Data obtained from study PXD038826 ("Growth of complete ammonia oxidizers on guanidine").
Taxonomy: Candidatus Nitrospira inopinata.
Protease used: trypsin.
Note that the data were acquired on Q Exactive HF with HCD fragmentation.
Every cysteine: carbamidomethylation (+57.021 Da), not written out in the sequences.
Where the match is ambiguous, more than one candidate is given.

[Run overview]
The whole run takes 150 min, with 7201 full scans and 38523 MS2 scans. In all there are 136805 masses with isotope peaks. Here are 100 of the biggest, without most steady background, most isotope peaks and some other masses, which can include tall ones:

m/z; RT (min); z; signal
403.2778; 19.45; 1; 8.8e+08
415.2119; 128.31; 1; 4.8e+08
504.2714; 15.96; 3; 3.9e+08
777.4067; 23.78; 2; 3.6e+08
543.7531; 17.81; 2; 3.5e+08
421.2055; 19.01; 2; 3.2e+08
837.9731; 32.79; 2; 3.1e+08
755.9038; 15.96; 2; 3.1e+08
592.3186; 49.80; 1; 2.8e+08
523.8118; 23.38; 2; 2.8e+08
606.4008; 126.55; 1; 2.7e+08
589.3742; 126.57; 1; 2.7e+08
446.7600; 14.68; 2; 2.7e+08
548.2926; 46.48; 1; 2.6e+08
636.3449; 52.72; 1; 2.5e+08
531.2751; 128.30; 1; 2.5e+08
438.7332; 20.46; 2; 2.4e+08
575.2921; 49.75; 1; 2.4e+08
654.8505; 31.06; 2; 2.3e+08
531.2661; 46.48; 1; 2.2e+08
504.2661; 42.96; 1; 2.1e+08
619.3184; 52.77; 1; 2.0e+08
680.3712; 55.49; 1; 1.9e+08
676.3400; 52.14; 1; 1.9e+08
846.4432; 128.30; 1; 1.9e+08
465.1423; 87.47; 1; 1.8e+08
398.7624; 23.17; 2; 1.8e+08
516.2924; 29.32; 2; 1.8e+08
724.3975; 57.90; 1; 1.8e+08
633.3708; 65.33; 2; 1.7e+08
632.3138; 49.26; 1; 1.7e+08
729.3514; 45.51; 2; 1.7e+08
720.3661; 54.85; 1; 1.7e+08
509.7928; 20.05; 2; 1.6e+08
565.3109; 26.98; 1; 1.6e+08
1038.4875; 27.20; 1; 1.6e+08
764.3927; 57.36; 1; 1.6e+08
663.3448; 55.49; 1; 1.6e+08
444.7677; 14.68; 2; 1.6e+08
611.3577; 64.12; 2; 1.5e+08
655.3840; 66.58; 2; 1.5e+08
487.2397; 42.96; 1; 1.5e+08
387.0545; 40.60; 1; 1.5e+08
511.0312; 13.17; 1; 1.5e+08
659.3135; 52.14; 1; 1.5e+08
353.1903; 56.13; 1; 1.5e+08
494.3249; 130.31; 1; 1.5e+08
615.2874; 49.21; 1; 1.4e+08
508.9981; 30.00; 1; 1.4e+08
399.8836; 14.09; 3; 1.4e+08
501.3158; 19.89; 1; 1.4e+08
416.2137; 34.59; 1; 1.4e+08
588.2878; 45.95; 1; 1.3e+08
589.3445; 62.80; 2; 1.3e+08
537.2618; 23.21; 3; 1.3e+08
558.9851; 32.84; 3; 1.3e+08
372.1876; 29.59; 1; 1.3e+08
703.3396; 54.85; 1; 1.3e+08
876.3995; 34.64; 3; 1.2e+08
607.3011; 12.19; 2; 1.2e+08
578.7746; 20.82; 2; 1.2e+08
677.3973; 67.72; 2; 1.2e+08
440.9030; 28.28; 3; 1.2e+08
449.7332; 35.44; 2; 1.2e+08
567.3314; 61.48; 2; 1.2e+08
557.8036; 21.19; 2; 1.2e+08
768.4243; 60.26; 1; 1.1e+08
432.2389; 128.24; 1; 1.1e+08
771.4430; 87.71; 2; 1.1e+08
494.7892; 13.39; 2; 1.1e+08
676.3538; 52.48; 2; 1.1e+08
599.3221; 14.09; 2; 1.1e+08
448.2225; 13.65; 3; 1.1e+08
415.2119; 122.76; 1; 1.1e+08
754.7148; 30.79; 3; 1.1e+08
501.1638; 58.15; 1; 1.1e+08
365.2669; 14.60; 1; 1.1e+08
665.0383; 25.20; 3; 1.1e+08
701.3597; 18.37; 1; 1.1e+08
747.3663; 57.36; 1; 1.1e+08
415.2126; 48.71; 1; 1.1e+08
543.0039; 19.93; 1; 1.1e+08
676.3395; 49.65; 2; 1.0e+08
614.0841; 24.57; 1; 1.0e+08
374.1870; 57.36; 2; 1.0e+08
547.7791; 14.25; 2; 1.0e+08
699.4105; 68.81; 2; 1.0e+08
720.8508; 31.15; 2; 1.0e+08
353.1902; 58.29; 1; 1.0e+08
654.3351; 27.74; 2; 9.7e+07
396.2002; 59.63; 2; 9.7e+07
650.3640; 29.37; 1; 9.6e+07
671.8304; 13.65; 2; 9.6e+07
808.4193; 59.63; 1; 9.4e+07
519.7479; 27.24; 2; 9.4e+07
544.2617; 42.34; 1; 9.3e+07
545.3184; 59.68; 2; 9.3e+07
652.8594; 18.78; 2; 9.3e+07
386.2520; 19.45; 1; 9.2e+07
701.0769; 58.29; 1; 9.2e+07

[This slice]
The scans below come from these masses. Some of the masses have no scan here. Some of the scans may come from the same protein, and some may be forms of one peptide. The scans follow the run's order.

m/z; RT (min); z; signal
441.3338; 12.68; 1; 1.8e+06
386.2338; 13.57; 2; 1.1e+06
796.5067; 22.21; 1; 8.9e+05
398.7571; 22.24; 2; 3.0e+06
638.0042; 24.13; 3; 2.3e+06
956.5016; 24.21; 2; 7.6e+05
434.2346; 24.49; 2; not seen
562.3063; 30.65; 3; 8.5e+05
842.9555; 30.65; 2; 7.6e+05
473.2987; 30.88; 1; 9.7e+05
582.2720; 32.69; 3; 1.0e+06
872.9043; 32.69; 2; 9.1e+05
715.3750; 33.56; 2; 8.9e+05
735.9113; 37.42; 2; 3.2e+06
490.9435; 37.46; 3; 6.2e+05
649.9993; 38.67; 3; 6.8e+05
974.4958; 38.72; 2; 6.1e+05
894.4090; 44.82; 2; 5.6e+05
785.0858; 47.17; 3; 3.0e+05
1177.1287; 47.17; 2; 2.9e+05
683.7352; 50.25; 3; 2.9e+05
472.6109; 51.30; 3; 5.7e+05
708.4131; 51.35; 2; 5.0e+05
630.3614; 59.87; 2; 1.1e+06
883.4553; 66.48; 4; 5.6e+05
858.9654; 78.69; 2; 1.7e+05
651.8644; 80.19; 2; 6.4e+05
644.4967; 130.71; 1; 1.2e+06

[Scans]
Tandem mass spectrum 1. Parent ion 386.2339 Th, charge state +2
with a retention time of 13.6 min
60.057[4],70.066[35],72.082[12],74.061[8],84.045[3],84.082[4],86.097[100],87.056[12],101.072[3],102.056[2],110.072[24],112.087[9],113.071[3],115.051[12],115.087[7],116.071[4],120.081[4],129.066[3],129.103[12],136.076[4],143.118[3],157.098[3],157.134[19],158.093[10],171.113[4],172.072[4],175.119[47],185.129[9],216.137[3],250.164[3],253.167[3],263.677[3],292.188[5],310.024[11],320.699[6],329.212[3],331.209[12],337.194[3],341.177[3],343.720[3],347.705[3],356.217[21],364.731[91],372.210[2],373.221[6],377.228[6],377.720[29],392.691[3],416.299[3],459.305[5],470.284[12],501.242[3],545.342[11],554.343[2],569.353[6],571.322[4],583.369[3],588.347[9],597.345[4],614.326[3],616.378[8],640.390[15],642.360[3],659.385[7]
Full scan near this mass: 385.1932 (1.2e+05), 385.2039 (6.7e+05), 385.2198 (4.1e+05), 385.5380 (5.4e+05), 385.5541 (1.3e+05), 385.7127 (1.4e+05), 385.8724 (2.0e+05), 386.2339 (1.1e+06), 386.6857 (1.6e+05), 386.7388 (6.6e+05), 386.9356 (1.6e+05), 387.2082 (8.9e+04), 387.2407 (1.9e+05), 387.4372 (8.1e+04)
ID: unassigned

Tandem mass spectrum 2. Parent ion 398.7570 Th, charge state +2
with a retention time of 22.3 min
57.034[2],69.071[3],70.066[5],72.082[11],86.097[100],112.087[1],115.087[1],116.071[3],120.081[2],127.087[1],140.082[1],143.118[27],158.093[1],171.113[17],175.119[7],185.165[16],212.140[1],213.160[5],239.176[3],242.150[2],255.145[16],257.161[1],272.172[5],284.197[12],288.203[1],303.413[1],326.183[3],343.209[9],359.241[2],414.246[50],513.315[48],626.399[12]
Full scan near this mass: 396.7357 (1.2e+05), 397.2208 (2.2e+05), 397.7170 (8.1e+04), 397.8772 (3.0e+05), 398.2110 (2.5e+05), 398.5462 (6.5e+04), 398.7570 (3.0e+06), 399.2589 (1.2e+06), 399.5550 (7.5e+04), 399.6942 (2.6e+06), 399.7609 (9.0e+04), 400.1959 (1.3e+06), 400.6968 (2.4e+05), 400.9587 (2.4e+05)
ID: GLIVAAPR, 99%
Protein: Transcription termination factor Rho (rho, A0A0S4KMY4, Candidatus Nitrospira)
Peaks accounted for:
70.07: Imm-P
72.08: Imm-V
86.10: Imm-L/I
112.09: Imm-R-17
143.12: a2
158.09: y1-17
171.11: b2
175.12: y1
185.17: int IV-28
213.16: int IV
242.15: int VAA
255.15: y2-17
257.16: y5^2
272.17: y2
284.20: b3
326.18: y3-17
343.21: y3
414.25: y4
513.32: y5
626.40: y6

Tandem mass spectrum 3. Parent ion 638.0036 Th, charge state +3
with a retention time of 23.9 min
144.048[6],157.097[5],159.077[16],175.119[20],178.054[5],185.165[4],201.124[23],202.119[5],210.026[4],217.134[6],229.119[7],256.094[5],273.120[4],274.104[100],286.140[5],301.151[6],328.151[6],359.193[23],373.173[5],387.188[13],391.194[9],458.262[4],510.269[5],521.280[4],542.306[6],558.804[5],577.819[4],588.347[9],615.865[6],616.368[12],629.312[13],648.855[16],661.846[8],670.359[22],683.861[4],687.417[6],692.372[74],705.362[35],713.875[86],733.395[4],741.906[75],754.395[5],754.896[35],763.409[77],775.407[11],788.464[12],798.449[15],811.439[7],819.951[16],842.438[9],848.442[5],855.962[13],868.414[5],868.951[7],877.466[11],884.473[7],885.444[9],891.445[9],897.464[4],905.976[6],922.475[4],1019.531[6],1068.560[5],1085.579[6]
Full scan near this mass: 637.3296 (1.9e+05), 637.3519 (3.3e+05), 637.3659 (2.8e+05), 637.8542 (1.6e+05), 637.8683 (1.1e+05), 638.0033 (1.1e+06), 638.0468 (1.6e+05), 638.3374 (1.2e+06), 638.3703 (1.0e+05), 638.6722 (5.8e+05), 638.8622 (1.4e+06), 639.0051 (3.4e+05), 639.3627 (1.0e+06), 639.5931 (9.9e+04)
ID: TGDIVSGQIRPPK[Carbamyl]ESER, 85%; or other, 15%
Protein: Transcription termination factor Rho (rho, A0A0S4KMY4, Candidatus Nitrospira)
Peaks accounted for:
159.08: b2
175.12: y1
201.12: int DI-28
229.12: int DI
256.09: b3-18
273.12: int SGQ
274.10: b3
286.14: int GDI
301.15: int K[Carbamyl]E
359.19: a4
387.19: b4
391.19: y3
521.28: y8^2
577.82: y9^2
661.85: y11-17^2
670.36: y11^2
705.36: y12-17^2
713.88: y12^2
754.90: y13-17^2
763.41: y13^2
811.44: y14-17^2
819.95: y14^2
868.41: y7-17
868.95: y15-17^2
877.47: y15^2
885.44: y7
897.46: y16-17^2
905.98: y16^2

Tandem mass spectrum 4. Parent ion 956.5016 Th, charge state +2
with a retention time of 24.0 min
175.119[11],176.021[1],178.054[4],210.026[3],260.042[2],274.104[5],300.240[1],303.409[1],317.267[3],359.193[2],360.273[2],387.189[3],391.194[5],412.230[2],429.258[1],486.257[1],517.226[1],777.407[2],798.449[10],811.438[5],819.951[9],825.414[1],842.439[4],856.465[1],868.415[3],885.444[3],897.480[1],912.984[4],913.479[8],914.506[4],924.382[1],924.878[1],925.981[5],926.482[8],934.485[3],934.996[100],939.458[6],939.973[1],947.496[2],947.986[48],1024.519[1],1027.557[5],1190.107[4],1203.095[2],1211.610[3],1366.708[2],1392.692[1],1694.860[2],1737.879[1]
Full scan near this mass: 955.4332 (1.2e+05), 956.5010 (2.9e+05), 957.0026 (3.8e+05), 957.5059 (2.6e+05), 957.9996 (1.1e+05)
ID: TGDIVSGQIRPPK[Carbamyl]ESER, 35%; or other, 65%
Protein: Transcription termination factor Rho (rho, A0A0S4KMY4, Candidatus Nitrospira), if the peptide is right
Peaks accounted for:
175.12: y1
274.10: b3
359.19: a4
387.19: b4
391.19: y3
486.26: b5
517.23: int K[Carbamyl]ESE
811.44: y14-17^2
819.95: y14^2
868.42: y7-17
885.44: y7
947.50: parent-18^2
947.99: parent-17^2
1024.52: y8-17
1027.56: b10
1737.88: b16

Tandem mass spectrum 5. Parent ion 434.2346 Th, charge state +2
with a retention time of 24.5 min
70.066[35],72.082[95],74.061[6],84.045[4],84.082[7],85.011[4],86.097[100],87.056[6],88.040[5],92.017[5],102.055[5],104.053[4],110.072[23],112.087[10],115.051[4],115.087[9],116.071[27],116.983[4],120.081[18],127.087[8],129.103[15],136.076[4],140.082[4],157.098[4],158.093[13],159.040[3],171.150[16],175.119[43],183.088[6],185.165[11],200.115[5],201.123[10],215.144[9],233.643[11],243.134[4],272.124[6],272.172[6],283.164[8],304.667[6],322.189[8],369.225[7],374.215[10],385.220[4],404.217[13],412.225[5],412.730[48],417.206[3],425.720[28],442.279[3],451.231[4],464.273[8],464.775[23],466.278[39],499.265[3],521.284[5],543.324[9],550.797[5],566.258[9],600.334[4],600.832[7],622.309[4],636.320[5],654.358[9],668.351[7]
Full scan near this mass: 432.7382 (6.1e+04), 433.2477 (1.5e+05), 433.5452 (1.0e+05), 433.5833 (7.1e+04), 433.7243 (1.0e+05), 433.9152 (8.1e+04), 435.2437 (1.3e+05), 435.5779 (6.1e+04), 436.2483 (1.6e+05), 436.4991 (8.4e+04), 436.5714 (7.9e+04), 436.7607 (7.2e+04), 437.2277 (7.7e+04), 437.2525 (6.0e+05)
ID: [Carbamyl]-RFFGAAR, 70%; or other, 30%
Protein: Transcription termination factor Rho (rho, A0A0S4KMY4, Candidatus Nitrospira), if the peptide is right
Peaks accounted for:
112.09: Imm-R-17
120.08: Imm-F
158.09: y1-17
175.12: y1
200.12: b1
374.22: y4
425.72: parent-17^2
521.28: y5
622.31: b5
668.35: y6

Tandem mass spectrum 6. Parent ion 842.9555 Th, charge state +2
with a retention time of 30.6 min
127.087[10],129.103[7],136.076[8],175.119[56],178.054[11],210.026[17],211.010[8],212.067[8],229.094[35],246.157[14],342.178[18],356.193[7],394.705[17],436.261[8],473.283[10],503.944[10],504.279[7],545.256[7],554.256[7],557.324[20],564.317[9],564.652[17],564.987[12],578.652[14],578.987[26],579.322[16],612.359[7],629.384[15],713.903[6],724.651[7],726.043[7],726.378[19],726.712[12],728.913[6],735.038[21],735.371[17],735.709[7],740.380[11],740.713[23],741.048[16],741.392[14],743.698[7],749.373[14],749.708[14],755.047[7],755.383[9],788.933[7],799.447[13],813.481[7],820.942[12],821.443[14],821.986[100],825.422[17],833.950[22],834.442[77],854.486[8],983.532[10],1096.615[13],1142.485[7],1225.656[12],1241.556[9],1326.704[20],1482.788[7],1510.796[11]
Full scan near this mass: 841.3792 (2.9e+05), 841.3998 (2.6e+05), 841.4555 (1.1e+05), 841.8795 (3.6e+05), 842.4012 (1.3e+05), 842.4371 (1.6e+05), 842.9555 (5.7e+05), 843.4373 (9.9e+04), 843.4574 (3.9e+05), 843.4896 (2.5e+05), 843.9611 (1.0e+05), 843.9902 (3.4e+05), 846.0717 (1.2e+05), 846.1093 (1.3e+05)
ID: NNLTELEIERQGLR, 99%
Protein: Biotin carboxyl carrier protein of acetyl-CoA carboxylase (accB, A0A0S4KYU8, Candidatus Nitrospira)
Peaks accounted for:
175.12: y1
212.07: b2-17
229.09: b2
342.18: b3
436.26: y7^2
473.28: y4
554.26: b5-18
557.32: y9^2
612.36: y5-17
629.38: y5
728.91: y12^2
833.95: parent-18^2
834.44: parent-17^2
854.49: y7-17
983.53: y8-17
1096.62: y9-17
1225.66: y10-17
1326.70: y11-17
1482.79: a13
1510.80: b13

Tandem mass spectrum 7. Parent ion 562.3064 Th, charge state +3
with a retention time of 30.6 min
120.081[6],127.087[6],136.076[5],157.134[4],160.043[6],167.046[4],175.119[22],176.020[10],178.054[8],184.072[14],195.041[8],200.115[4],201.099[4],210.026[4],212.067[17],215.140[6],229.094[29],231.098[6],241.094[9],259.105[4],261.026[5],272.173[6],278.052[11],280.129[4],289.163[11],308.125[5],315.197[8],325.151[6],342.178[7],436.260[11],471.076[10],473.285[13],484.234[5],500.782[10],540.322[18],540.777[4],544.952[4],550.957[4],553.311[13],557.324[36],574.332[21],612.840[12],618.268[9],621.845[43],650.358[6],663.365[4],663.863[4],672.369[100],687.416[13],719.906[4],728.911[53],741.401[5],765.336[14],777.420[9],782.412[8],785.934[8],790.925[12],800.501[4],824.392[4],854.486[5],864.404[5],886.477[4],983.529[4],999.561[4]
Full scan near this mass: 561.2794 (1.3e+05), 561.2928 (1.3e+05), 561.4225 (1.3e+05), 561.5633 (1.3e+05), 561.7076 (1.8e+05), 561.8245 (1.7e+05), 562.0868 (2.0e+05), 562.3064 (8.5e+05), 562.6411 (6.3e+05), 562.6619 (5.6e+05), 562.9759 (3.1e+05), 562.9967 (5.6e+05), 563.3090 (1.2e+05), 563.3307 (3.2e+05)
Same neutral mass as scan 6, in a different charge state and at about the same time. Recurring here: that scan's b2, b3, y1, y4, y7^2, y9^2 and y12^2.
ID: NNLTELEIERQGLR, 99%
Protein: Biotin carboxyl carrier protein of acetyl-CoA carboxylase (accB, A0A0S4KYU8, Candidatus Nitrospira)
Peaks accounted for:
175.12: y1
201.10: a2
212.07: b2-17
215.14: int LT
229.09: b2
231.10: int TE
315.20: y5^2
325.15: b3-17
342.18: b3
436.26: y7^2
473.29: y4
500.78: y8^2
557.32: y9^2
612.84: y10-18^2
621.85: y10^2
663.37: y11-18^2
663.86: y11-17^2
672.37: y11^2
719.91: y12-18^2
728.91: y12^2
741.40: y6-17
777.42: y13-17^2
785.93: y13^2
854.49: y7-17
983.53: y8-17

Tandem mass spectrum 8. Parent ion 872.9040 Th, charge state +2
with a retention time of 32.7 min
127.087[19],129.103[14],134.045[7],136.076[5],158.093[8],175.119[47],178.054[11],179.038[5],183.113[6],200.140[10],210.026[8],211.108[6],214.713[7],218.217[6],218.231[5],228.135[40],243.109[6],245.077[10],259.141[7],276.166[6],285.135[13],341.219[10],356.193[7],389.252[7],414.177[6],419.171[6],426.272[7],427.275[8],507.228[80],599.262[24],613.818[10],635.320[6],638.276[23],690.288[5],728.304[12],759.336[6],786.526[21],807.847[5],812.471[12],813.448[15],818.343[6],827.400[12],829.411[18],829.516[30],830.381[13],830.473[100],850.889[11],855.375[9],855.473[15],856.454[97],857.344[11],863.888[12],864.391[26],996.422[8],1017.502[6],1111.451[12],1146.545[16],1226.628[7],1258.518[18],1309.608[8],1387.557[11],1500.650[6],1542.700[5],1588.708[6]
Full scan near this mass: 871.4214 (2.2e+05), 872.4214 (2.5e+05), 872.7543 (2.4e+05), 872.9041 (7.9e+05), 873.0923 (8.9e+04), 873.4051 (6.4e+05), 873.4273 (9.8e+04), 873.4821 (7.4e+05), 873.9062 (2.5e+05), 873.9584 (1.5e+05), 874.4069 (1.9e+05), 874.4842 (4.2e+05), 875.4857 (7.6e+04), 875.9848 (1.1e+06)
ID: LNLEFDREEYCTR, 99%
Protein: Transcription termination factor Rho (rho, A0A0S4KMY4, Candidatus Nitrospira)
Peaks accounted for:
136.08: Imm-Y
158.09: y1-17
175.12: y1
200.14: a2
211.11: b2-17
228.14: b2
259.14: y2-17
276.17: y2
341.22: b3
419.17: y3-17
507.23: y7^2
599.26: y4
638.28: y9^2
728.30: y5
759.34: y11^2
807.85: y12-17^2
857.34: y6
864.39: parent-17^2
996.42: y7-17
1017.50: b8
1111.45: y8-17
1146.55: b9
1258.52: y9-17
1309.61: b10
1387.56: y10-17
1500.65: y11-17

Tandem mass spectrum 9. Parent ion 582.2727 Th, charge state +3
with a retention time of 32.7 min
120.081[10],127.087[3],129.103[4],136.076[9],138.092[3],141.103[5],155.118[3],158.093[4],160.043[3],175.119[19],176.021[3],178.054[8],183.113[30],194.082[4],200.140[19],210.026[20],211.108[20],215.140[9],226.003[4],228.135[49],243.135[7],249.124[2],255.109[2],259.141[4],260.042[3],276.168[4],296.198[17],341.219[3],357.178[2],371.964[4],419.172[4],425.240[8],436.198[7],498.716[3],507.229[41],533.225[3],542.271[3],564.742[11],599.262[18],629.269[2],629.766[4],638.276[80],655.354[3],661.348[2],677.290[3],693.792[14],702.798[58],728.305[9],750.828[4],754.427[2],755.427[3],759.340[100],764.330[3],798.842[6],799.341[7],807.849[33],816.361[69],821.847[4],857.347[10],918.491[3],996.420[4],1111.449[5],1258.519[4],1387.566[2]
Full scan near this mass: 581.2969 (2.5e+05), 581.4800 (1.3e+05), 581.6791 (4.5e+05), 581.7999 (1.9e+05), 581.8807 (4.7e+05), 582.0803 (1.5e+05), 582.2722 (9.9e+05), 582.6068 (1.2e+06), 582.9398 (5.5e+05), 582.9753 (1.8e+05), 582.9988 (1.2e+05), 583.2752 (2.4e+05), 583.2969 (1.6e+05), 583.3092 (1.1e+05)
The same neutral mass as scan 8, in a different charge state and at about the same time. Shared peaks include scan 8's y1, y2, y4, y5, y6, y7^2, y9^2 and y11^2.
ID: LNLEFDREEYCTR, 99%
Protein: Transcription termination factor Rho (rho, A0A0S4KMY4, Candidatus Nitrospira)
Peaks accounted for:
120.08: Imm-F
136.08: Imm-Y
158.09: y1-17
175.12: y1
200.14: a2
211.11: b2-17
215.14: int LE-28
228.14: b2
243.14: int LE
259.14: y2-17
276.17: y2
341.22: b3
357.18: int NLE
419.17: y3-17
436.20: y3
498.72: y7-17^2
507.23: y7^2
564.74: y8^2
599.26: y4
629.27: y9-18^2
629.77: y9-17^2
638.28: y9^2
693.79: y10-18^2
702.80: y10^2
728.31: y5
750.83: y11-17^2
759.34: y11^2
807.85: y12-17^2
816.36: y12^2
857.35: y6
996.42: y7-17
1111.45: y8-17
1258.52: y9-17
1387.57: y10-17

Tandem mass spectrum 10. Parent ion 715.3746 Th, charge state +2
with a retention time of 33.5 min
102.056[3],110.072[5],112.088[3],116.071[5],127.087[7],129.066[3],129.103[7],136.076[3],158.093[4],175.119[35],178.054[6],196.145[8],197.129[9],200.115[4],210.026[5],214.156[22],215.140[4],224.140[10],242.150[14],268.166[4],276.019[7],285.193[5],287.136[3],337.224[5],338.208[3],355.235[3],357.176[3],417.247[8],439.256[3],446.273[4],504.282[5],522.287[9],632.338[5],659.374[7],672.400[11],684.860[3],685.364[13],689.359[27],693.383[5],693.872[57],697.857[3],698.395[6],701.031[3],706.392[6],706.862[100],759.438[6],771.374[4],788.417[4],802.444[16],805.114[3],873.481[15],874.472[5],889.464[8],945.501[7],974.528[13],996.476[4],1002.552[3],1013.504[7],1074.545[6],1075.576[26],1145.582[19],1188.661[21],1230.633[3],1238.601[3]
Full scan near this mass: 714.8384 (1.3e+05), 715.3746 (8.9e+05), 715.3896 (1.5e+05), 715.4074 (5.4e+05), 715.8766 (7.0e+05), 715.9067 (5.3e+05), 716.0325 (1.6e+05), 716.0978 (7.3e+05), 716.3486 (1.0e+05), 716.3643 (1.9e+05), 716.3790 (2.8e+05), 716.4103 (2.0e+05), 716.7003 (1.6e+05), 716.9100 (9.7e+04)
ID: [Carbamyl]-RNNLTELEIER, 90%
Protein: Biotin carboxyl carrier protein of acetyl-CoA carboxylase (accB, A0A0S4KYU8, Candidatus Nitrospira)
Peaks accounted for:
102.06: Imm-E
112.09: Imm-R-17
158.09: y1-17
175.12: y1
200.12: b1
287.14: y2-17
417.25: y3
659.37: y5
706.86: parent-17^2
771.37: b6
788.42: y6
889.46: y7
996.48: b8-17
1002.55: y8
1013.50: b8
1230.63: y10
1238.60: b10-17

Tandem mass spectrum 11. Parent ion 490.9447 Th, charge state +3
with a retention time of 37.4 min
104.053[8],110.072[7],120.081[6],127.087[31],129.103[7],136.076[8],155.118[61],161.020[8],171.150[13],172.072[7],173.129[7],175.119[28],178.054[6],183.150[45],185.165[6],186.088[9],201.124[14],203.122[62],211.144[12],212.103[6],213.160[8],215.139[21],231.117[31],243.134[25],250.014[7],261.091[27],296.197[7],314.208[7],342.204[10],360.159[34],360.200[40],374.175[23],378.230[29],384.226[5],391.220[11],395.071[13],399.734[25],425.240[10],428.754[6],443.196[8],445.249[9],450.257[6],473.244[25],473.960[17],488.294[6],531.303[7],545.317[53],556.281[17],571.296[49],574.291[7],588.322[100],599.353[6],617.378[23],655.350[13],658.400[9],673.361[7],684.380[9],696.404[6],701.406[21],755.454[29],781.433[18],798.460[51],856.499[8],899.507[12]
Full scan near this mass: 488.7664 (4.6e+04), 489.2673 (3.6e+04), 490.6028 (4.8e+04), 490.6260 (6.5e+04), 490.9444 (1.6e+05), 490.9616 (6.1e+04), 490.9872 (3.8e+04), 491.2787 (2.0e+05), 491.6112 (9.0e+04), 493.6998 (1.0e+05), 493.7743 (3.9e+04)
ID: VMELVTPIGK[Carbamyl]GQR, 90%
Protein: Transcription termination factor Rho (rho, A0A0S4KMY4, Candidatus Nitrospira)
Peaks accounted for:
104.05: Imm-M
173.13: int VT-28
175.12: y1
183.15: int PI-28
185.17: int LV-28
186.09: int GQ
201.12: int VT
203.12: a2
211.14: int PI
213.16: int LV
215.14: int EL-28
231.12: b2
243.13: int EL
261.09: int ME
296.20: int LVT-18
314.21: int LVT
342.20: int ELV
360.16: b3
360.20: y3
374.18: int MEL
391.22: y7-17^2
399.73: y7^2
445.25: a4
450.26: y8^2
473.24: b4
531.30: y4
571.30: y5-17
588.32: y5
655.35: b6-18
673.36: b6
684.38: y6-17
701.41: y6
781.43: y7-17
798.46: y7
899.51: y8

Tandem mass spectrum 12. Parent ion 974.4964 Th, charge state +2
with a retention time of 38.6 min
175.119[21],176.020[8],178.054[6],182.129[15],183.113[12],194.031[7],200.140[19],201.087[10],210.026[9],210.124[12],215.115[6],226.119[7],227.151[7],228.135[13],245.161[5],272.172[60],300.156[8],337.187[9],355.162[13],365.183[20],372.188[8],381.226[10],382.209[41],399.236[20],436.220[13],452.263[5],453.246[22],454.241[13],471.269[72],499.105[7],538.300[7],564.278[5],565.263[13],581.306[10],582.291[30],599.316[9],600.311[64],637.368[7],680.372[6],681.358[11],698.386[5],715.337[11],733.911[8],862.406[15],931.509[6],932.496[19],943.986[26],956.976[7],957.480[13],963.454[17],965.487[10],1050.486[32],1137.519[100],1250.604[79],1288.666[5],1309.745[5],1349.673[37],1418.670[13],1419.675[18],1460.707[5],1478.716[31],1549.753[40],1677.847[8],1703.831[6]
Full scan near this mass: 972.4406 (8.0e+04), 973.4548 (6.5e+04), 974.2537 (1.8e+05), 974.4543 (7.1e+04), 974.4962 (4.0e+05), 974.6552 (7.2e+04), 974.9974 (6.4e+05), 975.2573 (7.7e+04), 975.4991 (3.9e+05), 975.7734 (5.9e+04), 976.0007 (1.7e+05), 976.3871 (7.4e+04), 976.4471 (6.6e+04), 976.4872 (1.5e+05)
ID: QVK[Carbamyl]AEVISSTFDEPAQR, 90%
Protein: Transcription termination factor Rho (rho, A0A0S4KMY4, Candidatus Nitrospira)
Peaks accounted for:
175.12: y1
200.14: a2
201.09: int AE
210.12: b2-18
228.14: b2
300.16: int AEV
372.19: int K[Carbamyl]AE
381.23: b3-18
382.21: b3-17
399.24: b3
452.26: b4-18
453.25: b4-17
454.24: y4-17
471.27: y4
581.31: b5-18
582.29: b5-17
599.32: b5
600.31: y5
680.37: b6-18
681.36: b6-17
698.39: b6
715.34: y6
862.41: y7
963.45: y8
965.49: parent-18^2
1050.49: y9
1137.52: y10
1250.60: y11
1349.67: y12
1478.72: y13
1549.75: y14
1703.83: y15-17

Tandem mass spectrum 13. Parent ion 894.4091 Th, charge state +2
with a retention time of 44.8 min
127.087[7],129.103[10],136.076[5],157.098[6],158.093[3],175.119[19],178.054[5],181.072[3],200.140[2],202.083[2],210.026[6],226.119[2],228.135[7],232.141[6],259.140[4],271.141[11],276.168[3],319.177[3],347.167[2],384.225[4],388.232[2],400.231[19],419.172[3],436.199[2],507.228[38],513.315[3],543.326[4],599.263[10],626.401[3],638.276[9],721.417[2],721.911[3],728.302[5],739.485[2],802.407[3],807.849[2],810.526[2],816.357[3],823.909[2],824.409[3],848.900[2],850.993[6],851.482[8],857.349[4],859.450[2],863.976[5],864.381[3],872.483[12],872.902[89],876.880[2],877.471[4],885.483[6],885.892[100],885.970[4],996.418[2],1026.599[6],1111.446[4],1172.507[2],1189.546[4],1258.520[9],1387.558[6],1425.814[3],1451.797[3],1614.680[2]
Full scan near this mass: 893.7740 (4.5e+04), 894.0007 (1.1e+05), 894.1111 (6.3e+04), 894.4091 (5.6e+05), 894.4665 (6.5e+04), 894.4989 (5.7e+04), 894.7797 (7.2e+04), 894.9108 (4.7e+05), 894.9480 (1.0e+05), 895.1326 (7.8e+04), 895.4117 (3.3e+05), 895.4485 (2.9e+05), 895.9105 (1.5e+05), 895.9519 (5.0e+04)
Relative to scan 9, this peptide measures about 43.01 Da heavier. Recurring here: scan 9's y2, y3, y4, y5, y6, y7^2, y9^2 and y12^2. Moved by the same mass: that scan's b2 to 271.14, b3 to 384.23.
ID: [Carbamyl]-LNLEFDREEYCTR, 90%
Protein: Transcription termination factor Rho (rho, A0A0S4KMY4, Candidatus Nitrospira)
Peaks accounted for:
129.10: a1
136.08: Imm-Y
157.10: b1
158.09: y1-17
175.12: y1
200.14: int NL-28
228.14: int NL
259.14: y2-17
271.14: b2
276.17: y2
384.23: b3
419.17: y3-17
436.20: y3
507.23: y7^2
599.26: y4
638.28: y9^2
728.30: y5
807.85: y12-17^2
816.36: y12^2
857.35: y6
885.89: parent-17^2
996.42: y7-17
1111.45: y8-17
1189.55: b9
1258.52: y9-17
1387.56: y10-17
1614.68: y12-17

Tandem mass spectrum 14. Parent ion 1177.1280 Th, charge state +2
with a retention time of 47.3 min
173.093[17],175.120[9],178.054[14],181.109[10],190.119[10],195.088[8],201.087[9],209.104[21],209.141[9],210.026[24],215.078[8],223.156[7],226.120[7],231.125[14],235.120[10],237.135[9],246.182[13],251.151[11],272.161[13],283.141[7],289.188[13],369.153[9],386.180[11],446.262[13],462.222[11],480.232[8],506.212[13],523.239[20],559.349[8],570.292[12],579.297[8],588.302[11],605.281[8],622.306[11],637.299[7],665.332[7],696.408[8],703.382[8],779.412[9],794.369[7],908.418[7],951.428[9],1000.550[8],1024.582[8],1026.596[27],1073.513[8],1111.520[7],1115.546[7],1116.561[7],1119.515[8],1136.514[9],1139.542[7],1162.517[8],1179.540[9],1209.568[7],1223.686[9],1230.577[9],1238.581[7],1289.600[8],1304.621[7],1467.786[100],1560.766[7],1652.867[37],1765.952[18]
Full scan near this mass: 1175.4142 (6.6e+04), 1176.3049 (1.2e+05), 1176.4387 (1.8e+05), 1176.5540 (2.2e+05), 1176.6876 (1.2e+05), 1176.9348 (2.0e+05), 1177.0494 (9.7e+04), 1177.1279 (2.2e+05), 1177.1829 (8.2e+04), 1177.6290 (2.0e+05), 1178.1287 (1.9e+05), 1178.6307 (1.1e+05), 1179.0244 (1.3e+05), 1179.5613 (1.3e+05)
ID: SLSSNVLGQPSQEPLLTAEQVR, 90%
Protein: Biotin carboxyl carrier protein of acetyl-CoA carboxylase (accB, A0A0S4KYU8, Candidatus Nitrospira)
Peaks accounted for:
175.12: y1
283.14: int GQP
570.29: b6-18
588.30: b6
703.38: y6
1026.60: y9
1467.79: y13
1652.87: y15
1765.95: y16

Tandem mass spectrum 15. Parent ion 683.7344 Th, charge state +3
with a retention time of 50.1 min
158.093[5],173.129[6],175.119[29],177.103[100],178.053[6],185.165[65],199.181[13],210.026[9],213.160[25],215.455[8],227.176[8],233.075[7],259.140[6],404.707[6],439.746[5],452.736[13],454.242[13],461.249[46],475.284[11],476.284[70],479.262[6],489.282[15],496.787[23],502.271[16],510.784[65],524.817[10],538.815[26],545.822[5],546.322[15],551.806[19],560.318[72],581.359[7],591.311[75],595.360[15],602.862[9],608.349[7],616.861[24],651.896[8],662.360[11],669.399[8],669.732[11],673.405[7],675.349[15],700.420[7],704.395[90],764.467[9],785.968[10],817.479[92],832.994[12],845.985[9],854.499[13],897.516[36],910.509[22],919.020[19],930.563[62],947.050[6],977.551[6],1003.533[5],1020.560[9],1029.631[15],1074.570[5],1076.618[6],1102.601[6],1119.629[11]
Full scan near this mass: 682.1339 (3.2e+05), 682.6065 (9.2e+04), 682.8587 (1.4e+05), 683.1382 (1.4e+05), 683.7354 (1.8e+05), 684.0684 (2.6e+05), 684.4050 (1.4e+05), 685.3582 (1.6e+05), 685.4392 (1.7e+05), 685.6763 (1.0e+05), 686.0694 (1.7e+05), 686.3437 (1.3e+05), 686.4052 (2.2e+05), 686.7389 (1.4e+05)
ID: LVEHK[Carbamyl]RDVVILLDSITR, 90%
Protein: Transcription termination factor Rho (rho, A0A0S4KMY4, Candidatus Nitrospira)
Peaks accounted for:
158.09: y1-17
175.12: y1
185.17: a2
199.18: int IL-28
213.16: b2
227.18: int IL
259.14: y2-17
452.74: b7-17^2
461.25: b7^2
476.28: y4
479.26: b4
502.27: b8-17^2
510.78: b8^2
551.81: b9-17^2
560.32: b9^2
591.31: y5
608.35: b10-17^2
616.86: b10^2
673.41: b11^2
700.42: y12^2
704.40: y6
785.97: y13^2
817.48: y7
845.99: y14-17^2
854.50: y14^2
910.51: y15-17^2
919.02: y15^2
930.56: y8
1003.53: b8-17
1020.56: b8
1029.63: y9
1102.60: b9-17
1119.63: b9

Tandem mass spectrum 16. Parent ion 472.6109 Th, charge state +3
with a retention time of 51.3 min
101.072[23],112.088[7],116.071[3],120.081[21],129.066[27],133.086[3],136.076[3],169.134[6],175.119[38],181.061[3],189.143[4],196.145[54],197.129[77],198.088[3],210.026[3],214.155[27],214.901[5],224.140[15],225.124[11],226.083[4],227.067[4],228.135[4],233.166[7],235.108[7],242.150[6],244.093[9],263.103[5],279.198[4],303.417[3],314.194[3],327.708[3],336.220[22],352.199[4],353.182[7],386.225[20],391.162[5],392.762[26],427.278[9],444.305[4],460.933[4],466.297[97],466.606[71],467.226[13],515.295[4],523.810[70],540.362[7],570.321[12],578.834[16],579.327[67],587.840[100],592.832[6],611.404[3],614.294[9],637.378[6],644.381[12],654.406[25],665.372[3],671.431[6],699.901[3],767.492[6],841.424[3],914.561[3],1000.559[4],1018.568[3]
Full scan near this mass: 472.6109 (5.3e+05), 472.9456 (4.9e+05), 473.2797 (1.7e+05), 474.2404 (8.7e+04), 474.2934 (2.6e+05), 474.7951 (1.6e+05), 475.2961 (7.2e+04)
ID: QIQDFINLLRR, 99%
Protein: Biotin carboxyl carrier protein of acetyl-CoA carboxylase (accB, A0A0S4KYU8, Candidatus Nitrospira)
Peaks accounted for:
101.07: a1
112.09: Imm-R-17
120.08: Imm-F
175.12: y1
214.16: a2
224.14: b2-18
225.12: b2-17
228.14: int IN
235.11: int DF-28
242.15: b2
244.09: int QD
263.10: int DF
279.20: y4^2
314.19: y2-17
327.71: y5-17^2
336.22: y5^2
352.20: b3-18
353.18: b3-17
391.16: int QDF
392.76: y6^2
427.28: y3-17
444.31: y3
466.30: y7^2
466.61: parent-18^3
467.23: b4-18
515.30: y8-17^2
523.81: y8^2
540.36: y4-17
578.83: y9-18^2
579.33: y9-17^2
587.84: y9^2
614.29: b5-18
644.38: y10^2
654.41: y5-17
671.43: y5
767.49: y6-17
841.42: b7-18
914.56: y7-17

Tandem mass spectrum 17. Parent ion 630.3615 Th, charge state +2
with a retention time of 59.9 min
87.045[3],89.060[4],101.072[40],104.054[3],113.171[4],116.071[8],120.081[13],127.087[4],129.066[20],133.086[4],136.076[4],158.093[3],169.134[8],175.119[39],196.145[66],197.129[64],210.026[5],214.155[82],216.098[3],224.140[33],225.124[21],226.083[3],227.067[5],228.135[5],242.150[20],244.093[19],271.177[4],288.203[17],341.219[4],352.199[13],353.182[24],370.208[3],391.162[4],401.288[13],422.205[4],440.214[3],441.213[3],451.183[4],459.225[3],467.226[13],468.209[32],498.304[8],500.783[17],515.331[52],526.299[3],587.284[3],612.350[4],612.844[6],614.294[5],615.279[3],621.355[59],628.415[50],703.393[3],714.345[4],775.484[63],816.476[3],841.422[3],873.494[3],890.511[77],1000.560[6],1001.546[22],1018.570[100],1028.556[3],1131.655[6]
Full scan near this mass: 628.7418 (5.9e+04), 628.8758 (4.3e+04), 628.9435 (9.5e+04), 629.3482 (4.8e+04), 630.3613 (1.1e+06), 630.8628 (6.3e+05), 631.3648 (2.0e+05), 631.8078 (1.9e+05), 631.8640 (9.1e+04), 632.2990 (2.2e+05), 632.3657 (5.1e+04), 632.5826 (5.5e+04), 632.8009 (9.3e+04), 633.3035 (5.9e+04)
Against scan 16, the neutral mass is about 156.10 Da lighter. The peaks in common include scan 16's b2 and y1. Shifted by that mass: that scan's y3 to 288.20 (y2 here), y5 to 515.33 (y4 here).
ID: QIQDFINLLR, 99%
Protein: Biotin carboxyl carrier protein of acetyl-CoA carboxylase (accB, A0A0S4KYU8, Candidatus Nitrospira)
Peaks accounted for:
101.07: a1
120.08: Imm-F
158.09: y1-17
175.12: y1
214.16: a2
216.10: int QD-28
224.14: b2-18
225.12: b2-17
228.14: int IN
242.15: b2
244.09: int QD
271.18: y2-17
288.20: y2
341.22: int INL
352.20: b3-18
353.18: b3-17
370.21: b3
391.16: int QDF
401.29: y3
467.23: b4-18
468.21: b4-17
498.30: y4-17
500.78: y8-18^2
515.33: y4
614.29: b5-18
615.28: b5-17
621.36: parent-18^2
628.42: y5
775.48: y6
841.42: b7-18
890.51: y7
1000.56: y8-18
1001.55: y8-17
1018.57: y8
1131.66: y9

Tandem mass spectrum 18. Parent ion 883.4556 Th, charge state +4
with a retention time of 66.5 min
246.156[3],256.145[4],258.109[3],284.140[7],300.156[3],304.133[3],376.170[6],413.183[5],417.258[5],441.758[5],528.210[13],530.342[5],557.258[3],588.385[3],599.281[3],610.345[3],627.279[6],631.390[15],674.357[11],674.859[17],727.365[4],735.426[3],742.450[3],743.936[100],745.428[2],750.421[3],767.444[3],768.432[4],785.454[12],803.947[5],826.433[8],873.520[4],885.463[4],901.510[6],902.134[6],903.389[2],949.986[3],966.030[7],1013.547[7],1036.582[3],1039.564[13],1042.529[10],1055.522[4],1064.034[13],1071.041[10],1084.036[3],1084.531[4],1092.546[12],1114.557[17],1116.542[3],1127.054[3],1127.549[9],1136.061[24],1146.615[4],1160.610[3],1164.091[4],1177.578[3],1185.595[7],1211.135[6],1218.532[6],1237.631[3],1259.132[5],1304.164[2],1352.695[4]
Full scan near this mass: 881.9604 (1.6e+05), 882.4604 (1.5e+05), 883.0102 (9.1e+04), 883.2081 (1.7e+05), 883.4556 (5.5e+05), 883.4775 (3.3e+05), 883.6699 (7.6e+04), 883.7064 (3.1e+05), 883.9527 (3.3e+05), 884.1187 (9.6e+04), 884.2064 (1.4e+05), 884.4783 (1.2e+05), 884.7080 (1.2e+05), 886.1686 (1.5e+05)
ID: VAEQELGVPWEDVFESIDPRPLAAGTIAQVHR via the M+1 peak, 90%
Protein: Universal stress protein (Usp):ABC1 family (NITINOP_1211, A0A0S4KSM6, Candidatus Nitrospira)
Peaks accounted for:
300.16: b3
413.18: int PWE
528.21: int PWED
557.26: b5
610.35: y5
627.28: int PWEDV
727.37: b7
735.43: y14-17^2
743.94: y14^2
826.43: b8
901.51: y17^2
902.13: y24^3
966.03: y18^2
1039.56: y19^2
1092.55: b10-17
1146.62: y21^2
1211.14: y22^2
1304.16: y23^2
1352.70: y24^2

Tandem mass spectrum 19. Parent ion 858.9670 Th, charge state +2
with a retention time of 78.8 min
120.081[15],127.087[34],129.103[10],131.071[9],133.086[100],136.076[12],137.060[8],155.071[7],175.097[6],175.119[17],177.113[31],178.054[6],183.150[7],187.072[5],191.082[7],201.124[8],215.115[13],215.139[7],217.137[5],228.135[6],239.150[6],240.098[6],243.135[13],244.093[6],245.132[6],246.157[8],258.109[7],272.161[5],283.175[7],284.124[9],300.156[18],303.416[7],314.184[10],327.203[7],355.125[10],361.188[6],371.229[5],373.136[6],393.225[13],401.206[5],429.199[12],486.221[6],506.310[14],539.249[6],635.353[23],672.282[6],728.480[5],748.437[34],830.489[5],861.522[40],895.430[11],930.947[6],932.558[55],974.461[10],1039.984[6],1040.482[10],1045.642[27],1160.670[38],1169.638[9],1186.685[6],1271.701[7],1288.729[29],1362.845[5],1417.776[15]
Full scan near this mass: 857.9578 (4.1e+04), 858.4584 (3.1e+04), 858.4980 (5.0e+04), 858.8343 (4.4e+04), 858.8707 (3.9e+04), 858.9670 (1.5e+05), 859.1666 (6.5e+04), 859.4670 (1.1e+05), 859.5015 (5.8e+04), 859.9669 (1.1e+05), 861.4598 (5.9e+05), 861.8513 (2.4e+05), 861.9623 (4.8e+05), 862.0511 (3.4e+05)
ID: ADIEQDLALLEIFAR, 99%
Protein: Universal stress protein (Usp):ABC1 family (NITINOP_1211, A0A0S4KSM6, Candidatus Nitrospira)
Peaks accounted for:
120.08: Imm-F
175.12: y1
187.07: b2
215.14: int IE-28
240.10: int EQ-18
243.14: int IE
244.09: int QD
246.16: y2
258.11: int EQ
272.16: a3
300.16: b3
355.13: int EQD-18
373.14: int EQD
393.23: y3
401.21: a4
429.20: b4
486.22: int DIEQ
506.31: y4
539.25: b5-18
635.35: y5
672.28: b6
748.44: y6
861.52: y7
932.56: y8
1045.64: y9
1160.67: y10
1271.70: y11-17
1288.73: y11
1417.78: y12

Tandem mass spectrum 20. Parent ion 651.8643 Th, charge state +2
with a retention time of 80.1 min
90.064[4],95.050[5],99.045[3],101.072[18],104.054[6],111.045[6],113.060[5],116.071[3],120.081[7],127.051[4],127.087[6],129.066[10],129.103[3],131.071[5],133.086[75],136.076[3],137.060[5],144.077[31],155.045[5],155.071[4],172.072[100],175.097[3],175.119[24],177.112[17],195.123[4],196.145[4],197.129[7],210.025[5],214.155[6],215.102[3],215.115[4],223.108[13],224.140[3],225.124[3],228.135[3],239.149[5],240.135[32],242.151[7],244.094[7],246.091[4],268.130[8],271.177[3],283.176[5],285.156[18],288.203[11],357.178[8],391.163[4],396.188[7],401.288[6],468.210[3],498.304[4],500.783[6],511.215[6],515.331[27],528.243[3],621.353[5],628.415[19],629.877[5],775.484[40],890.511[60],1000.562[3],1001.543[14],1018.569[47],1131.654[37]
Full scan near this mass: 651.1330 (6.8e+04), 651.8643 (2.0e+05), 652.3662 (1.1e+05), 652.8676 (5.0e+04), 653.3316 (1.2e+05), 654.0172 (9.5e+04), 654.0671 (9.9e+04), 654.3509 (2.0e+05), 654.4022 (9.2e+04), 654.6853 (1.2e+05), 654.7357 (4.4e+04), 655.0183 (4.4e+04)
Compared with scan 17, the neutral mass is about 43.01 Da heavier. Shared peaks include that scan's y2, y3, y4, y5, y6, y7, y8 and y9. Shifted by that mass: that scan's b2 to 285.16.
ID: [Carbamyl]-QIQDFINLLR, 75%; or other, 25%
Protein: Biotin carboxyl carrier protein of acetyl-CoA carboxylase (accB, A0A0S4KYU8, Candidatus Nitrospira), if the peptide is right
Peaks accounted for:
101.07: Imm-Q
120.08: Imm-F
144.08: a1
172.07: b1
175.12: y1
214.16: int IQ-28
228.14: int IN
242.15: int IQ
244.09: int QD
268.13: b2-17
271.18: y2-17
285.16: b2
288.20: y2
357.18: int IQD
391.16: int QDF
396.19: b3-17
401.29: y3
498.30: y4-17
500.78: y8-18^2
511.22: b4-17
515.33: y4
528.24: b4
628.42: y5
775.48: y6
890.51: y7
1000.56: y8-18
1001.54: y8-17
1018.57: y8
1131.65: y9

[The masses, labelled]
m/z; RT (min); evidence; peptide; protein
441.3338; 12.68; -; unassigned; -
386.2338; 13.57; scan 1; unassigned; -
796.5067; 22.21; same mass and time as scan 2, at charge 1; GLIVAAPR; rho
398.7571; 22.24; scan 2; GLIVAAPR; rho
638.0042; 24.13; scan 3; TGDIVSGQIRPPK[Carbamyl]ESER; rho
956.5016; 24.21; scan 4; TGDIVSGQIRPPK[Carbamyl]ESER (only a guess); rho, if the peptide is right
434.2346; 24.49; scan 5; [Carbamyl]-RFFGAAR (uncertain); rho, if the peptide is right
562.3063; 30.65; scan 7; NNLTELEIERQGLR; accB
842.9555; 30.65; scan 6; NNLTELEIERQGLR; accB
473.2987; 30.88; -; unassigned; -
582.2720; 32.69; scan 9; LNLEFDREEYCTR; rho
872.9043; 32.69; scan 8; LNLEFDREEYCTR; rho
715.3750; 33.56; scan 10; [Carbamyl]-RNNLTELEIER; accB
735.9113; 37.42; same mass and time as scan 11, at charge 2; VMELVTPIGK[Carbamyl]GQR; rho
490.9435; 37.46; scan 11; VMELVTPIGK[Carbamyl]GQR; rho
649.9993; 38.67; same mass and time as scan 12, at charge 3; QVK[Carbamyl]AEVISSTFDEPAQR; rho
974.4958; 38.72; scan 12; QVK[Carbamyl]AEVISSTFDEPAQR; rho
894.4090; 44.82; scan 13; [Carbamyl]-LNLEFDREEYCTR; rho
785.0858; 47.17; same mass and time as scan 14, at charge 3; SLSSNVLGQPSQEPLLTAEQVR; accB
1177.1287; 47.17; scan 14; SLSSNVLGQPSQEPLLTAEQVR; accB
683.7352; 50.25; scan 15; LVEHK[Carbamyl]RDVVILLDSITR; rho
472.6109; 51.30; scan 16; QIQDFINLLRR; accB
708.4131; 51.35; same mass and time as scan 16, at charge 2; QIQDFINLLRR; accB
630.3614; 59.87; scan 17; QIQDFINLLR; accB
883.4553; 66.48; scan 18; VAEQELGVPWEDVFESIDPRPLAAGTIAQVHR via the M+1 peak; Universal stress protein (Usp):ABC1 family (A0A0S4KSM6)
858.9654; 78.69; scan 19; ADIEQDLALLEIFAR; Universal stress protein (Usp):ABC1 family (A0A0S4KSM6)
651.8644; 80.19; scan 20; [Carbamyl]-QIQDFINLLR (uncertain); accB, if the peptide is right
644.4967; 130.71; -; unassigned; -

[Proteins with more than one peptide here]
- Scans 2, 3, 8, 9, 11, 12, 13 and 15: 6 peptides of Transcription termination factor Rho (rho, A0A0S4KMY4, Candidatus Nitrospira). These scans cover residues 101-117, 153-186, 227-243 and 258-274 of its 423 residues. Scans 4 and 5 may belong here too.
- Scans 6, 7, 10, 14, 16 and 17: 5 peptides of Biotin carboxyl carrier protein of acetyl-CoA carboxylase (accB, A0A0S4KYU8, Candidatus Nitrospira). These scans cover residues 16-62 of its 186 residues. Scan 20 may belong here too.
- Scans 18 and 19: 2 peptides of Universal stress protein (Usp):ABC1 family (NITINOP_1211, A0A0S4KSM6, Candidatus Nitrospira). These scans cover residues 249-280 and 300-314 of its 681 residues.